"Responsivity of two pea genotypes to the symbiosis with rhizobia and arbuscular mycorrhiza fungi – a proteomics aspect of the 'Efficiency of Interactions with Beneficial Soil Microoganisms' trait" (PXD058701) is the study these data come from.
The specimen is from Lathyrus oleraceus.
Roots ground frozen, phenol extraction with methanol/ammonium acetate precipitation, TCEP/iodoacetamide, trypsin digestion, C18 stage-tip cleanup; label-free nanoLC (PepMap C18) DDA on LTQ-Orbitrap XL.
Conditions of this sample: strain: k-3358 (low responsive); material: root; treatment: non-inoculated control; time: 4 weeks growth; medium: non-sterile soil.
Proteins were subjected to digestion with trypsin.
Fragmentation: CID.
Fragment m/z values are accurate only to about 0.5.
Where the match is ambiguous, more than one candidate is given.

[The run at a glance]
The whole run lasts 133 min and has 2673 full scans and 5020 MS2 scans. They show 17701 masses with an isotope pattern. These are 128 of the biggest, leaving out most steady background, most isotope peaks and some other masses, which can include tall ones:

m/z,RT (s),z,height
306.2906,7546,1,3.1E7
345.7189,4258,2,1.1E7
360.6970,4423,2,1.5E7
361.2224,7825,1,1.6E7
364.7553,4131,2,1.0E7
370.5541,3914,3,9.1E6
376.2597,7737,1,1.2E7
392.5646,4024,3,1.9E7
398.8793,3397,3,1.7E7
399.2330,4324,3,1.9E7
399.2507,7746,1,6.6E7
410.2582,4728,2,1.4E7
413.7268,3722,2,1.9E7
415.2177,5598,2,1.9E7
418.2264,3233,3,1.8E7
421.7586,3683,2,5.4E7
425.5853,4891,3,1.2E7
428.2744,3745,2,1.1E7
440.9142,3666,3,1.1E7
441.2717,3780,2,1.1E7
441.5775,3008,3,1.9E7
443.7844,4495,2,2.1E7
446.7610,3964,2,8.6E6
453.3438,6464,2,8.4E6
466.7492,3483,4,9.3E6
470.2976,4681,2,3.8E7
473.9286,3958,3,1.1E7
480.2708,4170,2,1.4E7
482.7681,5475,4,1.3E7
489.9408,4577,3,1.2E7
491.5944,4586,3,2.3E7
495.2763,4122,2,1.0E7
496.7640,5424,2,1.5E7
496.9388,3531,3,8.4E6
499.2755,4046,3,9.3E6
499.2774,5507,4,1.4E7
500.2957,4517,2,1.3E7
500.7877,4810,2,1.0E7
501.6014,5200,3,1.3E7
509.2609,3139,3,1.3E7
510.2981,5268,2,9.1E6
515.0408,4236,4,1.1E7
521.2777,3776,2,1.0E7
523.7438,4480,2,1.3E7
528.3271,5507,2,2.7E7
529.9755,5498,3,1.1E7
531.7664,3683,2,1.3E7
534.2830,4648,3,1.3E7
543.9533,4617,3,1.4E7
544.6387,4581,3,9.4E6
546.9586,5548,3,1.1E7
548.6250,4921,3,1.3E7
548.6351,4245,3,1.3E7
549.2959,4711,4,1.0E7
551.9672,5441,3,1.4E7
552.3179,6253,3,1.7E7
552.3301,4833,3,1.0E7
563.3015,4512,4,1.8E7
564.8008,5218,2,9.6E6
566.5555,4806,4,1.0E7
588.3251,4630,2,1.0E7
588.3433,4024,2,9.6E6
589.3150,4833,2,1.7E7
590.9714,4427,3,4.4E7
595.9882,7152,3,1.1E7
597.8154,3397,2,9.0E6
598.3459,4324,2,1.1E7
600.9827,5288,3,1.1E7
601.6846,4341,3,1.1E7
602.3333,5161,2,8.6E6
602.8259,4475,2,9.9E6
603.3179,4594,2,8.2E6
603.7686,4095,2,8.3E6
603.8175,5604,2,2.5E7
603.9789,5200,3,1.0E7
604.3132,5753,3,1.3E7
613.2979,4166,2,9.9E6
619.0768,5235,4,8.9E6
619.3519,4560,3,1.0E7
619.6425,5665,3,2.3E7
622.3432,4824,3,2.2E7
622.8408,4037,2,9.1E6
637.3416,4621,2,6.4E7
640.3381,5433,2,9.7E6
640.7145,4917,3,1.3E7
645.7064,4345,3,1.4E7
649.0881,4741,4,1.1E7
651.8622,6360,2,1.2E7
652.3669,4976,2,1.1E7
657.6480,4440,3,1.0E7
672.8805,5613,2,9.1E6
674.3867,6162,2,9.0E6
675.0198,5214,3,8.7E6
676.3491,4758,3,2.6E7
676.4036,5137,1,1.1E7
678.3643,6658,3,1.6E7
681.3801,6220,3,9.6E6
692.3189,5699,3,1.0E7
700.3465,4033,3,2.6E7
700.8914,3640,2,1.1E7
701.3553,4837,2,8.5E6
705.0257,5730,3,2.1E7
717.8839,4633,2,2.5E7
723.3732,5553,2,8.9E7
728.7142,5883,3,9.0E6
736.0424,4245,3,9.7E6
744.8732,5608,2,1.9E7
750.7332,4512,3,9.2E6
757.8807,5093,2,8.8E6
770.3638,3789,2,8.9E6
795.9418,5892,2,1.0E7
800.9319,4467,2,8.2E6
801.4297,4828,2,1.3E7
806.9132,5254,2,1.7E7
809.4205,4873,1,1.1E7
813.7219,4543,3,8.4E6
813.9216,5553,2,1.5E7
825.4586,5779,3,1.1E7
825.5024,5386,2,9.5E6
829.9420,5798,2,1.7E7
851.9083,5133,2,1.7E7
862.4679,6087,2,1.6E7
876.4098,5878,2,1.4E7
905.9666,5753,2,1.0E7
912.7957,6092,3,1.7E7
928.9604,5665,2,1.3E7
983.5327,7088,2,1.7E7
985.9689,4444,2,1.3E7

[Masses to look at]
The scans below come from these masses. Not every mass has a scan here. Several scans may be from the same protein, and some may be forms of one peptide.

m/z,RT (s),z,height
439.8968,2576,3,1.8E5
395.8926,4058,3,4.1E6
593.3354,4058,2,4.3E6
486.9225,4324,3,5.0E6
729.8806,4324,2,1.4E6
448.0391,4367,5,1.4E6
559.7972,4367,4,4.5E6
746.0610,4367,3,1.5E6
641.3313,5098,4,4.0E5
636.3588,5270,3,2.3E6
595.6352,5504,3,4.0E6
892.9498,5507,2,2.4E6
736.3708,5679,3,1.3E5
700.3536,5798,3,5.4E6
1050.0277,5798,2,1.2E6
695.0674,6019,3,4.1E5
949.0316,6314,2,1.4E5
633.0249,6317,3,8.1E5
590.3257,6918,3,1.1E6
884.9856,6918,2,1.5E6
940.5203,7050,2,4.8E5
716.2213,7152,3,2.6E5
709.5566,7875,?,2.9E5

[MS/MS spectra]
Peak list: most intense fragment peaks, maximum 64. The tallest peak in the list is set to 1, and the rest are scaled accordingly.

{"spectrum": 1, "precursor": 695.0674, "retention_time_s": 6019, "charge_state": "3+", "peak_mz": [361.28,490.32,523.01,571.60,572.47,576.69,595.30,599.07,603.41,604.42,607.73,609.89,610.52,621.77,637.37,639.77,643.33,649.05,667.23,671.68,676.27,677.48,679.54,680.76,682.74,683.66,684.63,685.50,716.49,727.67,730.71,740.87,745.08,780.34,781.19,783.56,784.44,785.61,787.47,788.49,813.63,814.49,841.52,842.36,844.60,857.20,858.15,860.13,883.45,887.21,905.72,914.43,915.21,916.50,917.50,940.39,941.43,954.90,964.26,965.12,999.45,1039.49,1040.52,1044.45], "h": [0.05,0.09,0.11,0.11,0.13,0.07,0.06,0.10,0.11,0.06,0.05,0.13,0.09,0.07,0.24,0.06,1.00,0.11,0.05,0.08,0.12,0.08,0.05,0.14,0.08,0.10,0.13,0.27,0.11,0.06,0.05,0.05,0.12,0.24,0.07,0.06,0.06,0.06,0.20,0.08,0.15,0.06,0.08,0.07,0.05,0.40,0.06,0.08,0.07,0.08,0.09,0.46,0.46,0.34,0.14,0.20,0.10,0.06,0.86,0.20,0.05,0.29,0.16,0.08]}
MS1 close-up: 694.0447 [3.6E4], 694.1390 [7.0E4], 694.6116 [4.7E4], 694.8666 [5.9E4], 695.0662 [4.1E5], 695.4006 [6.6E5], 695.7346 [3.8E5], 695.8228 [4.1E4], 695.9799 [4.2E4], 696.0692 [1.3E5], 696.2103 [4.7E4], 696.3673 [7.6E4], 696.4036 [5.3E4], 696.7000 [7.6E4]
Candidates, best first: {"GVVDSHFVVVKEALLETIK": 0.99}
Matched peaks: y3+ = 361.28 | y4+ = 490.32 | y9++ = 523.01 | y10++ = 572.47 | b6+ = 595.30 | y5+ = 603.41 | y11++ = 621.77 | b12-H2O++ = 639.77 | y17+++ = 643.33 | b12++ = 649.05 | y12++ = 671.68 | b13++ = 684.63 | y6+ = 716.49 | b14++ = 740.87 | y13++ = 745.08 | y7+ = 787.47 | y7+ M+1 = 788.49 | y14++ = 813.63 | b8+ = 841.52 | y15++ = 857.20 | y16++ = 914.43 | y8+ = 916.50 | y8+ M+1 = 917.50 | b9+ = 940.39 | b9+ M+1 = 941.43 | y17++ = 964.26 | b10+ = 1039.49 | b10+ M+1 = 1040.52

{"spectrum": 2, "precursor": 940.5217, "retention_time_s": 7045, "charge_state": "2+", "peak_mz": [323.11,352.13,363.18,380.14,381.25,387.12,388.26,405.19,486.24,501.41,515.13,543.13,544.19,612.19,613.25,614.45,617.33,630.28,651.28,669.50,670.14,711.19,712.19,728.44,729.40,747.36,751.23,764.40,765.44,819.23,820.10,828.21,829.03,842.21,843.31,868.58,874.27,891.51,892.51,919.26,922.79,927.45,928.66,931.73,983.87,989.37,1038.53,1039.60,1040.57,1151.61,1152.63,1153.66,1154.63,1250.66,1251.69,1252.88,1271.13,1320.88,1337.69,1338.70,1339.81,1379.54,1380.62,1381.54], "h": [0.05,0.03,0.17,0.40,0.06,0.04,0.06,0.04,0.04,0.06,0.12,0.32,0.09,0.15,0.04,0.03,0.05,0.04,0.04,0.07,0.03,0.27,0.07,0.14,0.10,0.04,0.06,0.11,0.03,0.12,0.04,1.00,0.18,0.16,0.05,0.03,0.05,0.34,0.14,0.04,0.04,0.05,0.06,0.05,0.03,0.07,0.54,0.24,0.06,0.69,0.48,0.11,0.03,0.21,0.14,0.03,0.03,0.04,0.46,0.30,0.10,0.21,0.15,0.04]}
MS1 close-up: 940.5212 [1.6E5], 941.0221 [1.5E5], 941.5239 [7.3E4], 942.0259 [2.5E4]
Candidates, best first: {"(pyro)-QNPGYSVLFYNIILKK": 0.99}
Matched peaks: b3+ = 323.11 | a4+ = 352.13 | b4-NH3+ = 363.18 | b4+ = 380.14 | b4+ M+1 = 381.25 | y3+ = 388.26 | y4+ = 501.41 | a5+ = 515.13 | b5+ = 543.13 | b5+ M+1 = 544.19 | b6-H2O+ = 612.19 | b6+ = 630.28 | y11++ = 669.50 | b7-H2O+ = 711.19 | y6+ = 728.44 | y14++ = 828.21 | b8+ = 842.21 | b8+ M+1 = 843.31 | y7+ = 891.51 | y7+ M+1 = 892.51 | b9+ = 989.37 | y8+ = 1038.53 | y8+ M+1 = 1039.60 | y9+ = 1151.61 | y9+ M+1 = 1152.63 | y10+ = 1250.66 | y10+ M+1 = 1251.69 | y11+ = 1337.69 | y11+ M+1 = 1338.70 | b12+ = 1379.54 | b12+ M+1 = 1380.62

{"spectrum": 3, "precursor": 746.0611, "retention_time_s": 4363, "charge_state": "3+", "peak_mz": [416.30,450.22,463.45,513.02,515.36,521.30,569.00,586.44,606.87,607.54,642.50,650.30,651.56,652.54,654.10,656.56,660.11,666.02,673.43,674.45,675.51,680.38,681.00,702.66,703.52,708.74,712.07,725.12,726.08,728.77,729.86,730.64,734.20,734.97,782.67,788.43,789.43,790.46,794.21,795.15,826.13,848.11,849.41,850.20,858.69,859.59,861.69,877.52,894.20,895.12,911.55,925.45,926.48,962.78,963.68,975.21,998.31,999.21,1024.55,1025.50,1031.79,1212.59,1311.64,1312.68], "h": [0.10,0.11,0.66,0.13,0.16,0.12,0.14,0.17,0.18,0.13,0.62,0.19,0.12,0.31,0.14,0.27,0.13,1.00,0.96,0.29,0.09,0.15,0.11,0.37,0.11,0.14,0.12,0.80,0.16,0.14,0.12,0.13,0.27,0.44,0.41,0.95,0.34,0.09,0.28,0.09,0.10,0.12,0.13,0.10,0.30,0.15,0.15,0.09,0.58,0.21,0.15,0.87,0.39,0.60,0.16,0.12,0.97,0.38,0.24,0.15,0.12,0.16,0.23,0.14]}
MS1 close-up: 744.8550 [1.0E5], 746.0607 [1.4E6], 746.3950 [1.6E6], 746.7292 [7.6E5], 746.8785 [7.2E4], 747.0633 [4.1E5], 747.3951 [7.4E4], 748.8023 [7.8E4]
Candidates, best first: {"LQAHAEKVFGMVHDSAVQLR": 0.99}
Matched peaks: y3+ = 416.30 | b4+ = 450.22 | y8++ = 463.45 | b9++ or y9++ = 513.02 | y4+ = 515.36 | b5+ = 521.30 | y5+ = 586.44 | y11++ or b11++ = 606.87 | b6+ = 650.30 | b12++ = 656.56 | y18+++ = 666.02 | y6+ = 673.43 | y6+ M+1 = 674.45 | y12++ = 680.38 | b13++ = 725.12 | b14++ = 782.67 | y7+ = 788.43 | y7+ M+1 = 789.43 | y14++ = 794.21 | b15++ = 826.13 | y15++ = 858.69 | b16++ = 861.69 | b8+ = 877.52 | y16++ = 894.20 | y8+ = 925.45 | y8+ M+1 = 926.48 | y17++ = 962.78 | b18++ = 975.21 | y18++ = 998.31 | y9+ or b9+ = 1024.55 | b19++ = 1031.79 | y11+ or b11+ = 1212.59 | b12+ = 1311.64 | b12+ M+1 = 1312.68

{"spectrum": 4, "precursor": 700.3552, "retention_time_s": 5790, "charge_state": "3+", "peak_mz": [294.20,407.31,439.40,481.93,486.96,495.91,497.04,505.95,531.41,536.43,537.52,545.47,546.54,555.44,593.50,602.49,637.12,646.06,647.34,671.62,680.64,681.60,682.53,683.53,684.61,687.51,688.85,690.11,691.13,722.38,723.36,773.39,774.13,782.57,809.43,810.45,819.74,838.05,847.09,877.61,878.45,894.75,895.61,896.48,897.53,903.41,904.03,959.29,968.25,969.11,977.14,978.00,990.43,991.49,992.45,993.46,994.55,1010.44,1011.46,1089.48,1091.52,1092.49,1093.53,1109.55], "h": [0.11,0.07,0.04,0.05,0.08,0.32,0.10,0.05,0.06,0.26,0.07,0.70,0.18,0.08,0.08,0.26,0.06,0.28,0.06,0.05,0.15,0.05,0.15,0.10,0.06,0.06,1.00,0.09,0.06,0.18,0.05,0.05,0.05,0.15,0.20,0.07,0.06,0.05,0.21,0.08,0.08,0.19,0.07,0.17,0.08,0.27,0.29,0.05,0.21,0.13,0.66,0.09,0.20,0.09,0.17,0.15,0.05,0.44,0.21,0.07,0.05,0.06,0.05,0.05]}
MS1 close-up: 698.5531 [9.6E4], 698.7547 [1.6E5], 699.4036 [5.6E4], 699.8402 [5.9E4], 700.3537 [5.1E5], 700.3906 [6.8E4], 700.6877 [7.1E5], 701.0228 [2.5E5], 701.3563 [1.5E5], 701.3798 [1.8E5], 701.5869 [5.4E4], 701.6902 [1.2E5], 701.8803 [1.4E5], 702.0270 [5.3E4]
Candidates, best first: {"GFTDKQEALVNSSWELFK": 0.99}
Matched peaks: y2+ = 294.20 | y3+ = 407.31 | b8++ = 439.40 | b9-H2O++ = 486.96 | b9++ = 495.91 | y8++ = 505.95 | y4+ or b10-H2O++ = 536.43 | b10++ = 545.47 | y9++ = 555.44 | b11-H2O++ = 593.50 | b11++ = 602.49 | b12++ = 646.06 | y11++ = 647.34 | b13++ = 688.85 | y5+ = 722.38 | y5+ M+1 = 723.36 | b14-H2O++ = 773.39 | b14++ = 782.57 | y6+ = 809.43 | y6+ M+1 = 810.45 | b15++ = 847.09 | y7-H2O+ = 878.45 | y7+ = 896.48 | b16++ = 903.41 | b17++ = 977.14 | b9+ = 990.43 | b9+ M+1 = 991.49 | y8-H2O+ = 992.45 | y8+ = 1010.44 | y8+ M+1 = 1011.46 | b10+ = 1089.48 | y9-H2O+ = 1091.52 | y9+ = 1109.55

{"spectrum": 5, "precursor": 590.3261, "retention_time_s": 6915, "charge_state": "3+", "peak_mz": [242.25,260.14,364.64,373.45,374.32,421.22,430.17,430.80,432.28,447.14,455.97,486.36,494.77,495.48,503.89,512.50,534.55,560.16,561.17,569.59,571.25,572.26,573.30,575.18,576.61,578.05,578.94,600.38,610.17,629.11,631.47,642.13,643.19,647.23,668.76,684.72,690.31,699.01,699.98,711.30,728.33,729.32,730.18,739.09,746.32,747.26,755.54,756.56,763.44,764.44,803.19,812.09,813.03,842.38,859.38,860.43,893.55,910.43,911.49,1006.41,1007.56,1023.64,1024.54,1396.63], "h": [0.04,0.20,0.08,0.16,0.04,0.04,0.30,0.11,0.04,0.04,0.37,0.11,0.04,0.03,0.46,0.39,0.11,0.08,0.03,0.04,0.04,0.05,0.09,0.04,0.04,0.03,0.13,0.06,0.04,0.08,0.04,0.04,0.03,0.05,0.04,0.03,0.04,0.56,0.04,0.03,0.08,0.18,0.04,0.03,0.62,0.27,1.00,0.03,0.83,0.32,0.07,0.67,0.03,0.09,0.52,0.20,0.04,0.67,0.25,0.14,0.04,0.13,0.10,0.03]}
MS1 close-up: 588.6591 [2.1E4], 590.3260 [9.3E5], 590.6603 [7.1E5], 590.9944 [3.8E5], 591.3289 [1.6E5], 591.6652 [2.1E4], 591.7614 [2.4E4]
Candidates, best first: {"QNPGYSVLFYNIILK": 0.99}
Matched peaks: y2-H2O+ = 242.25 | y2+ = 260.14 | b7-H2O++ = 364.64 | b8-H2O++ = 421.22 | b8++ = 430.17 | y7++ = 455.97 | y4+ = 486.36 | b9-H2O++ = 494.77 | b9++ = 503.89 | y8++ = 512.50 | b5+ = 560.16 | b5+ M+1 = 561.17 | y5+ = 600.38 | b6+ = 647.23 | b12++ = 699.01 | b7-H2O+ = 728.33 | b7-NH3+ = 729.32 | b7-NH3+ M+1 = 730.18 | b7+ = 746.32 | b7+ M+1 = 747.26 | b13++ = 755.54 | y6+ = 763.44 | y6+ M+1 = 764.44 | b14++ = 812.09 | b8-NH3+ = 842.38 | b8+ = 859.38 | b8+ M+1 = 860.43 | y7+ = 910.43 | y7+ M+1 = 911.49 | b9+ = 1006.41 | b9+ M+1 = 1007.56 | y8+ = 1023.64 | y8+ M+1 = 1024.54 | b12+ = 1396.63

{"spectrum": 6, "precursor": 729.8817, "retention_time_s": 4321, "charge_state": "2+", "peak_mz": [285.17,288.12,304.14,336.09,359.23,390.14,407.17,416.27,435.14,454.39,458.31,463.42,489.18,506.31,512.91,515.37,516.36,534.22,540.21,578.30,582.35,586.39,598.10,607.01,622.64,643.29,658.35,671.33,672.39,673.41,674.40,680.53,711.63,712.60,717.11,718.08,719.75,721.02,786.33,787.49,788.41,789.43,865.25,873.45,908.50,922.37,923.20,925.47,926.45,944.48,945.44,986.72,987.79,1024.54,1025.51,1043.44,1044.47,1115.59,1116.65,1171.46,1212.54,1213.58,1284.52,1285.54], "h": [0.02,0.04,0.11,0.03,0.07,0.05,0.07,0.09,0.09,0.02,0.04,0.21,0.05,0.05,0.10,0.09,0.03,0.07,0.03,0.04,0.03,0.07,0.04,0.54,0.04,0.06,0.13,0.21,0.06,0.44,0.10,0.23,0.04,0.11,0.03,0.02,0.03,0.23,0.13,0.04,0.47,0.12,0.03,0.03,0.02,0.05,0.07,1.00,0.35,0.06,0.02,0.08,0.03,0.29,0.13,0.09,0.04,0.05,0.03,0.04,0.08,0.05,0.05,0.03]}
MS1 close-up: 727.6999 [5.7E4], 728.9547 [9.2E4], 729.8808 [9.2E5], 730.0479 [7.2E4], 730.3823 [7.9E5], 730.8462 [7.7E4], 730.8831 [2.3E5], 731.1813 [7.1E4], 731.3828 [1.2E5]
Against scan 3, this peptide measures about 777.41 Da lighter. The peaks in common include scan 3's y3+, y4+, y5+, y6+, y7+, y8+, y8++ and y12++. Shifted by that mass: that scan's b12+ to 534.22 (b5+ here).
Candidates, best first: {"VFGMVHDSAVQLR": 0.99}
Matched peaks: y2+ = 288.12 | b3+ = 304.14 | a4+ = 407.17 | y3+ = 416.27 | b4+ = 435.14 | y8++ = 463.42 | a5+ = 506.31 | y9++ = 512.91 | y4+ = 515.37 | b5+ = 534.22 | y10++ = 578.30 | y5+ = 586.39 | y11++ = 607.01 | b6+ = 671.33 | b6+ M+1 = 672.39 | y6+ = 673.41 | y6+ M+1 = 674.40 | y12++ = 680.53 | p-H2O++ = 721.02 | b7+ = 786.33 | b7+ M+1 = 787.49 | y7+ = 788.41 | y7+ M+1 = 789.43 | b8+ = 873.45 | y8-NH3+ = 908.50 | y8+ = 925.47 | y8+ M+1 = 926.45 | b9+ = 944.48 | b9+ M+1 = 945.44 | y9+ = 1024.54 | b10+ = 1043.44 | b10+ M+1 = 1044.47 | b11+ = 1171.46 | y11+ = 1212.54 | y11+ M+1 = 1213.58 | b12+ = 1284.52 | b12+ M+1 = 1285.54

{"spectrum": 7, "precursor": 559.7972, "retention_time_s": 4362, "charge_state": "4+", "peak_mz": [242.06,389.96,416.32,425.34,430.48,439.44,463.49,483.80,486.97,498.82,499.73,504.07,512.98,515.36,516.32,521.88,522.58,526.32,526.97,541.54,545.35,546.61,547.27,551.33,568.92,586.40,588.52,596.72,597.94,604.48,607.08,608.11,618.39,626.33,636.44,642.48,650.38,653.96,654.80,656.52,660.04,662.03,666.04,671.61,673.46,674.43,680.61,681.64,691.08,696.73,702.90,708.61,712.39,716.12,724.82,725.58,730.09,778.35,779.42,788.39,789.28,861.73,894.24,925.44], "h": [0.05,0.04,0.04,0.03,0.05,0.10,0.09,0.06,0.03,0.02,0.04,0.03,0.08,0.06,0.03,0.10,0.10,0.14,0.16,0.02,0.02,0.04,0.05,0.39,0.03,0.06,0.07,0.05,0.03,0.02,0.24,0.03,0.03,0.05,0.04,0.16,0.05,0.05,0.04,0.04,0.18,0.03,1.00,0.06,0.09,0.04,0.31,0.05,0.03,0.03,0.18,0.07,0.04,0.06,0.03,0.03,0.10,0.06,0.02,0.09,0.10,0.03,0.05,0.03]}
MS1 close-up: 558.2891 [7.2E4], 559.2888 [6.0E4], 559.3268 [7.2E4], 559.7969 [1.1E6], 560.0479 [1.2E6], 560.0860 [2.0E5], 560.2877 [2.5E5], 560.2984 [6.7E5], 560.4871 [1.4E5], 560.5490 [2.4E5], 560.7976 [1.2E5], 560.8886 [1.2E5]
Same neutral mass as scan 3, in a different charge state and at about the same time. Recurring here: scan 3's y4+, y5+, y6+, y7+, y8+, y8++, y12++ and y18+++.
Candidates, best first: {"LQAHAEKVFGMVHDSAVQLR": 0.99}
Matched peaks: y3+ = 416.32 | b8++ = 439.44 | y8++ = 463.49 | b9++ or y9++ = 512.98 | y4+ = 515.36 | y4+ M+1 = 516.32 | b15+++ = 551.33 | y5+ = 586.40 | y11++ or b11++ = 607.08 | b6+ = 650.38 | y18+++ = 666.04 | y6+ = 673.46 | y6+ M+1 = 674.43 | y12++ = 680.61 | y13++ = 730.09 | b7+ = 778.35 | b7+ M+1 = 779.42 | y7+ = 788.39 | y8+ = 925.44

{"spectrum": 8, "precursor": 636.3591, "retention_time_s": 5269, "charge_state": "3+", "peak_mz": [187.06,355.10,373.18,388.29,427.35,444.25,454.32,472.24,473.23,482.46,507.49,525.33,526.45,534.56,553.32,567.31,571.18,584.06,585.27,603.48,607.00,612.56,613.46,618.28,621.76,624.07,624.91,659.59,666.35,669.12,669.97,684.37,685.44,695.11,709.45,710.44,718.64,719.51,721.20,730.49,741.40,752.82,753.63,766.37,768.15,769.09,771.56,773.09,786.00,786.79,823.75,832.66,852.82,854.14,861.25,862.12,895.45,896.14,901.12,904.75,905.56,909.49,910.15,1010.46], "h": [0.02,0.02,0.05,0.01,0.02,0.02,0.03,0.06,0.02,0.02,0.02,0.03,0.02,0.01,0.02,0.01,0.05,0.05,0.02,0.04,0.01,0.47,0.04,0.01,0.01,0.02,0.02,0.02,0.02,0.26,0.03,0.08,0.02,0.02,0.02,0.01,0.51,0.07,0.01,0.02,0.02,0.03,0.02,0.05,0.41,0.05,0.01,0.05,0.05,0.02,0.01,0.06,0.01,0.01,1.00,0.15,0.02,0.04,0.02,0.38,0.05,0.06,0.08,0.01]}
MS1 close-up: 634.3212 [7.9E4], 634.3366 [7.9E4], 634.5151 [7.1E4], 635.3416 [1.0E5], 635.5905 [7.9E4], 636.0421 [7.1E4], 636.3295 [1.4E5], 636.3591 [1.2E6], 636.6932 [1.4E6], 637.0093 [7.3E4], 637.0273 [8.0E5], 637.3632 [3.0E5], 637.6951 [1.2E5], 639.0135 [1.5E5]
Candidates, best first: {"VSGEVVLGDATLGAIHIQK": 0.99}
Matched peaks: b2+ = 187.06 | b4+ = 373.18 | b5-H2O+ = 454.32 | b5+ = 472.24 | b5+ M+1 = 473.23 | y4+ = 525.33 | b6-H2O+ = 553.32 | y11++ = 584.06 | y12++ = 612.56 | b7-H2O+ = 666.35 | y13++ = 669.12 | b7+ = 684.37 | b7+ M+1 = 685.44 | y14++ = 718.64 | y7+ = 766.37 | y15++ = 768.15 | y16++ = 832.66 | y17++ = 861.25 | y18++ = 904.75 | b10-H2O+ = 909.49

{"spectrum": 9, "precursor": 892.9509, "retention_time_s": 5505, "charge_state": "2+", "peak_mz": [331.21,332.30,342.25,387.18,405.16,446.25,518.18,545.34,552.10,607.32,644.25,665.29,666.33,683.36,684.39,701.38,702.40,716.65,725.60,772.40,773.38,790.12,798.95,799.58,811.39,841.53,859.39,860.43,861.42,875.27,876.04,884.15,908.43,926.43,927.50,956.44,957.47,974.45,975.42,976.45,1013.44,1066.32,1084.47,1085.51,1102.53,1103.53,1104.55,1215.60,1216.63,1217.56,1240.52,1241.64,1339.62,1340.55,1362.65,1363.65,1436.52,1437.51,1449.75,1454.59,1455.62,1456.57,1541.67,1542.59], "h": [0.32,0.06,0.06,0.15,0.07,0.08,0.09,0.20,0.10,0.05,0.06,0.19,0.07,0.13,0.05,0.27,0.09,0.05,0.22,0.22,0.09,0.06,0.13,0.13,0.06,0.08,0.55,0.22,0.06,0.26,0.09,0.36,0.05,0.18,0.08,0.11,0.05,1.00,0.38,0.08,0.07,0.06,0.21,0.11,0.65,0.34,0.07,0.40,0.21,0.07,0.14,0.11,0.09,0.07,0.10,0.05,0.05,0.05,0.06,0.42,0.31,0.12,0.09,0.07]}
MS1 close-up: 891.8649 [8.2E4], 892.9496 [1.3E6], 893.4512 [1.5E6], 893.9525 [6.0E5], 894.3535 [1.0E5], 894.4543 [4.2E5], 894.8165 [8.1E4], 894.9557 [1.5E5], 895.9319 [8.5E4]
Candidates, best first: {"GMFSFLKDSAGVVDSPK": 0.99}
Matched peaks: y3+ = 331.21 | y8++ = 387.18 | b4-H2O+ = 405.16 | y4+ = 446.25 | y5+ = 545.34 | y11++ or b5-H2O+ = 552.10 | y6+ = 644.25 | b6-H2O+ = 665.29 | b6-H2O+ M+1 = 666.33 | b6+ or y7-H2O+ = 683.36 | y7+ = 701.38 | y7+ M+1 = 702.40 | y14++ = 725.60 | y8+ = 772.40 | y8+ M+1 = 773.38 | y15++ = 798.95 | b7+ = 811.39 | y9+ = 859.39 | y9+ M+1 = 860.43 | p-H2O++ = 884.15 | b8-H2O+ = 908.43 | b8+ = 926.43 | b8+ M+1 = 927.50 | y10-H2O+ = 956.44 | y10+ = 974.45 | y10+ M+1 = 975.42 | b9+ = 1013.44 | b10+ = 1084.47 | y11+ = 1102.53 | y11+ M+1 = 1103.53 | y12+ = 1215.60 | y12+ M+1 = 1216.63 | b12+ = 1240.52 | b12+ M+1 = 1241.64 | b13+ = 1339.62 | b13+ M+1 = 1340.55 | y13+ = 1362.65 | y13+ M+1 = 1363.65 | b14-H2O+ = 1436.52 | b14-H2O+ M+1 = 1437.51 | y14+ = 1449.75 | b14+ = 1454.59 | b14+ M+1 = 1455.62 | b15+ = 1541.67 | b15+ M+1 = 1542.59

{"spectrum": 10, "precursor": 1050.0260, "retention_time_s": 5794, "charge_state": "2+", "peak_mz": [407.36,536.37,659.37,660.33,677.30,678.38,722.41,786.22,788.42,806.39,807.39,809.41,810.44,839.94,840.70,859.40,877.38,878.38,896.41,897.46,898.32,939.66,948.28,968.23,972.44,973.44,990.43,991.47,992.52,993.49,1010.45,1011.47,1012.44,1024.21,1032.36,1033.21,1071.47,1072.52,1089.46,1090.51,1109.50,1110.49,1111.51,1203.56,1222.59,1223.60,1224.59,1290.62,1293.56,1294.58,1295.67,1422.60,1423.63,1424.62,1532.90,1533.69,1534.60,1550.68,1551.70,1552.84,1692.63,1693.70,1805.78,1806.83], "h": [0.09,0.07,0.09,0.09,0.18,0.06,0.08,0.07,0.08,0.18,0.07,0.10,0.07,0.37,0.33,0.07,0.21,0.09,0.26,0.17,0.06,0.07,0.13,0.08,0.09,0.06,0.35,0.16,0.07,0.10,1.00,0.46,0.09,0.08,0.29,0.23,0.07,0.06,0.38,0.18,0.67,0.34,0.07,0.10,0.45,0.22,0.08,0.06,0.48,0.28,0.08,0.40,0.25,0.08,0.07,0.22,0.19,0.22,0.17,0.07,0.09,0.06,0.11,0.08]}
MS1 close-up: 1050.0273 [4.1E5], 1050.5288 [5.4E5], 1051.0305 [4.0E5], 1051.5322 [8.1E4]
Same neutral mass as scan 4, in a different charge state and at about the same time. Recurring here: that scan's b9+, b10+, y3+, y5+, y6+, y7+, y8+ and y9+.
Candidates, best first: {"GFTDKQEALVNSSWELFK": 0.99}
Matched peaks: y3+ = 407.36 | y4+ = 536.37 | b6-H2O+ = 659.37 | b6+ = 677.30 | b6+ M+1 = 678.38 | y5+ = 722.41 | b7-H2O+ = 788.42 | b7+ = 806.39 | b7+ M+1 = 807.39 | y6+ = 809.41 | y6+ M+1 = 810.44 | y14++ = 839.94 | b8-H2O+ = 859.40 | b8+ = 877.38 | y7+ = 896.41 | y7+ M+1 = 897.46 | b9-H2O+ = 972.44 | b9+ = 990.43 | b9+ M+1 = 991.47 | y8-NH3+ = 993.49 | y8+ = 1010.45 | y8+ M+1 = 1011.47 | b10-H2O+ = 1071.47 | b10+ = 1089.46 | b10+ M+1 = 1090.51 | y9+ = 1109.50 | y9+ M+1 = 1110.49 | b11+ = 1203.56 | y10+ = 1222.59 | y10+ M+1 = 1223.60 | b12+ = 1290.62 | y11+ = 1293.56 | y11+ M+1 = 1294.58 | y12+ = 1422.60 | y12+ M+1 = 1423.63 | y13-NH3+ = 1533.69 | y13-NH3+ M+1 = 1534.60 | y13+ = 1550.68 | y13+ M+1 = 1551.70 | b15+ = 1692.63 | b15+ M+1 = 1693.70 | b16+ = 1805.78 | b16+ M+1 = 1806.83

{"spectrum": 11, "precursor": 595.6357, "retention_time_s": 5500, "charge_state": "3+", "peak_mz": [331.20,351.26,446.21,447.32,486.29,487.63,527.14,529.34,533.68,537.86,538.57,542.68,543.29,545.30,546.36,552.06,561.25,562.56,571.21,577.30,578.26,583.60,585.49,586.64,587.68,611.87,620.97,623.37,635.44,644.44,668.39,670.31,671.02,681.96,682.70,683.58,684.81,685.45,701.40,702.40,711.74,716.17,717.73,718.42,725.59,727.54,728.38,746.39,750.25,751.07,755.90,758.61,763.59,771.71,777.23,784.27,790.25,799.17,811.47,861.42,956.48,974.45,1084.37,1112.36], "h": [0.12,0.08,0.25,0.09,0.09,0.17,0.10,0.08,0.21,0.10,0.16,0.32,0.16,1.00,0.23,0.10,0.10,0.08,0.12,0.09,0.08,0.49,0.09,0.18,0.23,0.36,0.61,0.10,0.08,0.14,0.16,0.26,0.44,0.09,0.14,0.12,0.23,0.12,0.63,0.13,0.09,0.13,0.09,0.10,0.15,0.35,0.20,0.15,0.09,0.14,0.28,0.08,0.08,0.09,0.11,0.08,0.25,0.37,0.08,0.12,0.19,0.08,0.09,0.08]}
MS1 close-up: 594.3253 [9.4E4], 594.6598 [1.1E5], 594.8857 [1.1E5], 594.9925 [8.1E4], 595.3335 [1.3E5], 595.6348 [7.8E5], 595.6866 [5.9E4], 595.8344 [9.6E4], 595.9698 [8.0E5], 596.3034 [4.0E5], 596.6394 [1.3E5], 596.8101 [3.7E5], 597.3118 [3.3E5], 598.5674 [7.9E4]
Same neutral mass as scan 9, at another charge and at about the same time. Recurring here: that scan's y3+, y4+, y5+, y6+, y7+, y10+, y14++ and y15++.
Candidates, best first: {"GMFSFLKDSAGVVDSPK": 0.99}
Matched peaks: y3+ = 331.20 | y7++ = 351.26 | y4+ = 446.21 | y4+ M+1 = 447.32 | y10++ = 487.63 | b10++ = 542.68 | y5+ = 545.30 | y5+ M+1 = 546.36 | y11++ = 552.06 | b12-H2O++ = 611.87 | b12++ = 620.97 | y6+ = 644.44 | b13++ = 670.31 | y13++ = 681.96 | y7+ = 701.40 | y7+ M+1 = 702.40 | y14++ = 725.59 | b14++ = 727.54 | b15++ = 771.71 | y15++ = 799.17 | b7+ = 811.47 | y10+ = 974.45 | b10+ = 1084.37

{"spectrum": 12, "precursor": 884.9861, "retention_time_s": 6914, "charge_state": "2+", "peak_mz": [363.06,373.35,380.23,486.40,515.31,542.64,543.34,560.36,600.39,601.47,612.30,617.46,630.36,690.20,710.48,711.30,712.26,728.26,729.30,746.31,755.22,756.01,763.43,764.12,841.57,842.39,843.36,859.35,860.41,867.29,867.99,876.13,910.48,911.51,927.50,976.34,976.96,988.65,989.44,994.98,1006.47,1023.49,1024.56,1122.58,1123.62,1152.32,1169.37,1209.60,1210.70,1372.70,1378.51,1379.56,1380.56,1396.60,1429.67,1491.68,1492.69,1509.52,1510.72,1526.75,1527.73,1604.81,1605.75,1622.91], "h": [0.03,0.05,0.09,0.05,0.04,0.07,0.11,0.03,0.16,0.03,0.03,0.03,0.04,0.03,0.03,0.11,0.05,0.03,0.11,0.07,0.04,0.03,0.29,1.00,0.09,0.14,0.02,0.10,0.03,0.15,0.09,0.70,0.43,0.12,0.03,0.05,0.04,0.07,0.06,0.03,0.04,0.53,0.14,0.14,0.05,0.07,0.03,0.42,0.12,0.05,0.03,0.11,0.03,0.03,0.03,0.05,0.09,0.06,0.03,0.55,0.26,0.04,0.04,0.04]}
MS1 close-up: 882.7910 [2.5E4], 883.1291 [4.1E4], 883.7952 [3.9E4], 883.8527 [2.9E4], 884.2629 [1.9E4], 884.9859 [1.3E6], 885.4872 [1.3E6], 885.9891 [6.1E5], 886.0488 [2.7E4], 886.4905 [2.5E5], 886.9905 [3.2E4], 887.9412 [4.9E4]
Same neutral mass as scan 5, in a different charge state and at about the same time. The peaks in common include scan 5's b8+, b12+, y4+, y5+, y6+, y7+ and y8+.
Candidates, best first: {"QNPGYSVLFYNIILK": 0.99}
Matched peaks: y4+ = 486.40 | y5+ = 600.39 | y5+ M+1 = 601.47 | b7-H2O+ = 728.26 | b7-NH3+ = 729.30 | y6+ = 763.43 | y13++ = 764.12 | b8-NH3+ = 842.39 | b8-NH3+ M+1 = 843.36 | b8+ = 859.35 | b8+ M+1 = 860.41 | p-H2O++ = 876.13 | y7+ = 910.48 | y7+ M+1 = 911.51 | y8+ = 1023.49 | y8+ M+1 = 1024.56 | y9+ = 1122.58 | y9+ M+1 = 1123.62 | b10+ = 1169.37 | y10+ = 1209.60 | y10+ M+1 = 1210.70 | y11+ = 1372.70 | b12-H2O+ = 1378.51 | b12-NH3+ = 1379.56 | b12-NH3+ M+1 = 1380.56 | b12+ = 1396.60 | y12+ = 1429.67 | b13-H2O+ = 1491.68 | b13-NH3+ = 1492.69 | y13+ = 1526.75 | y13+ M+1 = 1527.73 | b14-H2O+ = 1604.81

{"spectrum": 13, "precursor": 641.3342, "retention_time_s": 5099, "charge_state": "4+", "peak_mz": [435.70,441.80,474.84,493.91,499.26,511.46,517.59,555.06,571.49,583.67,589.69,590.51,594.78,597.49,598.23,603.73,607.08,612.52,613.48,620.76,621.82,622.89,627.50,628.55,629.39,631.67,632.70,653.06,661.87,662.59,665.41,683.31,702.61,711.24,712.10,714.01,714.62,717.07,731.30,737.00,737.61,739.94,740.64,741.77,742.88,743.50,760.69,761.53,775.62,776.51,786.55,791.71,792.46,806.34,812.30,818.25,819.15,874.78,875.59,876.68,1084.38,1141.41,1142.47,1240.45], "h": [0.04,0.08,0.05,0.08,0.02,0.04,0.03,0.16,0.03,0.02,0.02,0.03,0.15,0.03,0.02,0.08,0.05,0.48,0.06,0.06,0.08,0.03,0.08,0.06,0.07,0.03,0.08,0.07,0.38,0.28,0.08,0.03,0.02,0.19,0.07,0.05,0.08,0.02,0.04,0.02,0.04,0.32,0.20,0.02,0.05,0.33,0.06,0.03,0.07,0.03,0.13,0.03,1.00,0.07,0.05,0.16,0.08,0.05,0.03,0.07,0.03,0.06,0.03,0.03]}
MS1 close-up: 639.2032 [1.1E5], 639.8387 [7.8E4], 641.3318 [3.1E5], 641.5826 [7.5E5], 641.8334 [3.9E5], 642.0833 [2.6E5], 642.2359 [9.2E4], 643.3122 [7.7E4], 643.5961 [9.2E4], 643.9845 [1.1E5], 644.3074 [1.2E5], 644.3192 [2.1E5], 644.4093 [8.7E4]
Against scan 9, the neutral mass is about 777.42 Da heavier. The peaks in common include scan 9's b10+ and b12+. Shifted by that mass, divided by the ion's charge: that scan's y8++ to 775.62 (y15++ here).
Candidates, best first: {"GMFSFLKDSAGVVDSPKLQAHAEK": 0.99}
Matched peaks: y10++ or y5+ = 555.06 | y11++ or b12-NH3++ = 612.52 | b12++ = 620.76 | y18+++ or b18+++ = 627.50 | y12++ = 661.87 | y13++ = 711.24 | y14++ = 739.94 | y21+++ = 743.50 | y15++ = 775.62 | y22+++ = 792.46 | y17++ = 876.68 | b10+ = 1084.38 | b11+ = 1141.41 | b11+ M+1 = 1142.47 | b12+ = 1240.45

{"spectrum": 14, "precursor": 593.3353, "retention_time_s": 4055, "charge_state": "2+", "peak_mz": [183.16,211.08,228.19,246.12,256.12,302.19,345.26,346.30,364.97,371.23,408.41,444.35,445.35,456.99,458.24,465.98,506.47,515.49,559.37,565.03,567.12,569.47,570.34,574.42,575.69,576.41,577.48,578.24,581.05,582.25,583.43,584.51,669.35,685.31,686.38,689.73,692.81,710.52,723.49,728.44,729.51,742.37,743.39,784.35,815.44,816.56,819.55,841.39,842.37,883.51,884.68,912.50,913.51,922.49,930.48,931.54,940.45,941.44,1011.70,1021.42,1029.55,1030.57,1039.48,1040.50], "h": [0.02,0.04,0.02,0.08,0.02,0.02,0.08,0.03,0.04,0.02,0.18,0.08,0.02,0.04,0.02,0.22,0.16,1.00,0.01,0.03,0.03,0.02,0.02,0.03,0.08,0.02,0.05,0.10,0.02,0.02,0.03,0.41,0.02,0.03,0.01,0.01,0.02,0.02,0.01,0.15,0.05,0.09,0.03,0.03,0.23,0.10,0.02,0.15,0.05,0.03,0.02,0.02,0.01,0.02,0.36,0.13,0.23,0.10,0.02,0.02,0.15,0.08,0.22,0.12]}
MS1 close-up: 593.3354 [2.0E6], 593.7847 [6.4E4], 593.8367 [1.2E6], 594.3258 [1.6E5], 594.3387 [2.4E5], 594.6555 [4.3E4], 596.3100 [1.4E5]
Relative to scan 1, the neutral mass is about 897.52 Da lighter. The peaks in common include scan 1's b8+, b9+ and b10+. Shifted by that mass, divided by the ion's charge: scan 1's y15++ to 408.41 (y7++ here), y16++ to 465.98 (y8++ here), y17++ to 515.49 (y9++ here).
Candidates, best first: {"GVVDSHFVVVK": 0.99}
Matched peaks: y2+ = 246.12 | b3+ = 256.12 | y3+ = 345.26 | y7++ = 408.41 | y4+ = 444.35 | y4+ M+1 = 445.35 | y8++ = 465.98 | y9-H2O++ = 506.47 | y9++ = 515.49 | y10++ = 565.03 | y5-NH3+ = 574.42 | b6-NH3+ = 578.24 | p-H2O++ = 584.51 | y6+ = 728.44 | y6+ M+1 = 729.51 | b7+ = 742.37 | b7+ M+1 = 743.39 | y7+ = 815.44 | y7+ M+1 = 816.56 | b8+ = 841.39 | b8+ M+1 = 842.37 | b9-H2O+ = 922.49 | y8+ = 930.48 | y8+ M+1 = 931.54 | b9+ = 940.45 | b9+ M+1 = 941.44 | b10-H2O+ = 1021.42 | y9+ = 1029.55 | y9+ M+1 = 1030.57 | b10+ = 1039.48 | b10+ M+1 = 1040.50

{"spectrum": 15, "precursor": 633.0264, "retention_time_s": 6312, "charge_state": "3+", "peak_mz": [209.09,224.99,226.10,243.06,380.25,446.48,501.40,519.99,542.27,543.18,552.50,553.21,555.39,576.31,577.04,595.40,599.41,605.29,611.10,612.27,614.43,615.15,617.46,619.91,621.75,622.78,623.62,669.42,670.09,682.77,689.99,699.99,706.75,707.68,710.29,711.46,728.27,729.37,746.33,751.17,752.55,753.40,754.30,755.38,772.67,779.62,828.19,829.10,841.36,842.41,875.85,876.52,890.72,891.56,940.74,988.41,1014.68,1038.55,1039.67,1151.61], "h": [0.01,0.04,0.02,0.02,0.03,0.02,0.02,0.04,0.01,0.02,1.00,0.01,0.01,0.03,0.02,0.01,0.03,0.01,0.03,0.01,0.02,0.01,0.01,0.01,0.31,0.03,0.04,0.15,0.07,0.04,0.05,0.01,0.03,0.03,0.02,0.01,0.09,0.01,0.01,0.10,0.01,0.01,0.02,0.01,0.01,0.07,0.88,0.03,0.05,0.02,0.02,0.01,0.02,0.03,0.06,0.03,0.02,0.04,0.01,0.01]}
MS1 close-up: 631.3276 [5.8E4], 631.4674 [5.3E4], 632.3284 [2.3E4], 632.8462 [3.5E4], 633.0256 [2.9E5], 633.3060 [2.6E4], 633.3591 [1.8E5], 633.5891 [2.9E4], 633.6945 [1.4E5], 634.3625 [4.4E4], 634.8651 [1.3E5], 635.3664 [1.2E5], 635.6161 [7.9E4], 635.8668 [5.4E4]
Relative to scan 2, the neutral mass is about 17.03 Da heavier. The peaks in common include that scan's y4+, y7+, y8+, y11++ and y14++.
Candidates, best first: {"QNPGYSVLFYNIILKK": 0.99}
Matched peaks: b2-H2O+ = 224.99 | y4+ = 501.40 | b5-NH3+ = 543.18 | y14+++ = 552.50 | y11++ = 669.42 | b12-H2O++ = 689.99 | y6+ or b7-H2O+ = 728.27 | y12++ = 751.17 | y13++ = 779.62 | y14++ = 828.19 | b8-H2O+ = 841.36 | b8-H2O+ M+1 = 842.41 | y7+ = 891.56 | b9-H2O+ = 988.41 | y8+ = 1038.55 | y8+ M+1 = 1039.67

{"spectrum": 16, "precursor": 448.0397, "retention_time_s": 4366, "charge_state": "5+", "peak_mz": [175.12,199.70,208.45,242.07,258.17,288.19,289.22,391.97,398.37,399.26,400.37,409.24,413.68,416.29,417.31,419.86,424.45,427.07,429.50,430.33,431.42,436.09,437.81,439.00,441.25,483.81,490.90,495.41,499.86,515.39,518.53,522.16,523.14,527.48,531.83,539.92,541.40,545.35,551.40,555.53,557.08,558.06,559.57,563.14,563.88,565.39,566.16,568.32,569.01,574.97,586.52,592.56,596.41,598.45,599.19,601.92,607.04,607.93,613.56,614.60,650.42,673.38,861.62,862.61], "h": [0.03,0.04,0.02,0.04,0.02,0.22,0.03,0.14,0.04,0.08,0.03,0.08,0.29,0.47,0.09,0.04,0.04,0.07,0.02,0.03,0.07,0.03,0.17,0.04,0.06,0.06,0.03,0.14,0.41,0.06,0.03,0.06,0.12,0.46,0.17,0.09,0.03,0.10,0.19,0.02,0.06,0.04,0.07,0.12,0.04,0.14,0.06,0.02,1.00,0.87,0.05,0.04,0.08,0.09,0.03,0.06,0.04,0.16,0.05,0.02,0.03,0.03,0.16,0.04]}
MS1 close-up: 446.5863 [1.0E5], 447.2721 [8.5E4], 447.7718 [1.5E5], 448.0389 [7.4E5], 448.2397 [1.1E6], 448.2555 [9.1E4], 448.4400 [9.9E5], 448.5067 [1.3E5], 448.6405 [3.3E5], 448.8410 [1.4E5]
Same neutral mass as scan 3, in a different charge state and at about the same time. Recurring here: that scan's b6+, b16++, y3+, y4+ and y6+.
Candidates, best first: {"LQAHAEKVFGMVHDSAVQLR": 0.99}
Matched peaks: y1+ = 175.12 | b2+ = 242.07 | y2+ = 288.19 | y3+ = 416.29 | y3+ M+1 = 417.31 | y4+ = 515.39 | b10++ = 541.40 | b16+++ = 574.97 | b17+++ = 607.93 | b6+ = 650.42 | y6+ = 673.38 | b16++ = 861.62

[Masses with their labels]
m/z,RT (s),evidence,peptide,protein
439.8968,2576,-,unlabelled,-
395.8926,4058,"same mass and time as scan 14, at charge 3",GVVDSHFVVVK,Leghemoglobin Lb120-29 (O48665)
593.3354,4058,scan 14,GVVDSHFVVVK,Leghemoglobin Lb120-29 (O48665)
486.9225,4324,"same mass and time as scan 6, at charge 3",VFGMVHDSAVQLR,Leghemoglobin Lb120-29 (O48665)
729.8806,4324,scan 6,VFGMVHDSAVQLR,Leghemoglobin Lb120-29 (O48665)
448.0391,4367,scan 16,LQAHAEKVFGMVHDSAVQLR,Leghemoglobin Lb120-29 (O48665)
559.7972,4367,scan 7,LQAHAEKVFGMVHDSAVQLR,Leghemoglobin Lb120-29 (O48665)
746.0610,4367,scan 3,LQAHAEKVFGMVHDSAVQLR,Leghemoglobin Lb120-29 (O48665)
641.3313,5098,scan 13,GMFSFLKDSAGVVDSPKLQAHAEK,Leghemoglobin Lb120-29 (O48665)
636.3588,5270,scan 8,VSGEVVLGDATLGAIHIQK,Leghemoglobin Lb120-29 (O48665)
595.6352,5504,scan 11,GMFSFLKDSAGVVDSPK,Leghemoglobin Lb120-29 (O48665)
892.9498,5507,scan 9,GMFSFLKDSAGVVDSPK,Leghemoglobin Lb120-29 (O48665)
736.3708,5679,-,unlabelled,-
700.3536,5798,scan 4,GFTDKQEALVNSSWELFK,Leghemoglobin Lb120-29 (O48665)
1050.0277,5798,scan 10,GFTDKQEALVNSSWELFK,Leghemoglobin Lb120-29 (O48665)
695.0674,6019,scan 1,GVVDSHFVVVKEALLETIK,Leghemoglobin Lb120-29 (O48665)
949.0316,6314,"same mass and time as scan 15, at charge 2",QNPGYSVLFYNIILKK,Leghemoglobin Lb120-29 (O48665)
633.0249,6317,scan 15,QNPGYSVLFYNIILKK,Leghemoglobin Lb120-29 (O48665)
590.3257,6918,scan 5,QNPGYSVLFYNIILK,Leghemoglobin Lb120-29 (O48665)
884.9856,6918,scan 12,QNPGYSVLFYNIILK,Leghemoglobin Lb120-29 (O48665)
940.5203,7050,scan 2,(pyro)-QNPGYSVLFYNIILKK,Leghemoglobin Lb120-29 (O48665)
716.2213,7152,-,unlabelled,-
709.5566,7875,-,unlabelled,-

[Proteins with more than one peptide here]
- Scans 1, 2, 3, 4, 5, 6, 7, 8, 9, 10, 11, 12, 13, 14, 15 and 16: 10 peptides of Leghemoglobin Lb120-29 (O48665). These scans cover residues 2-35 and 41-115 of its 146 residues.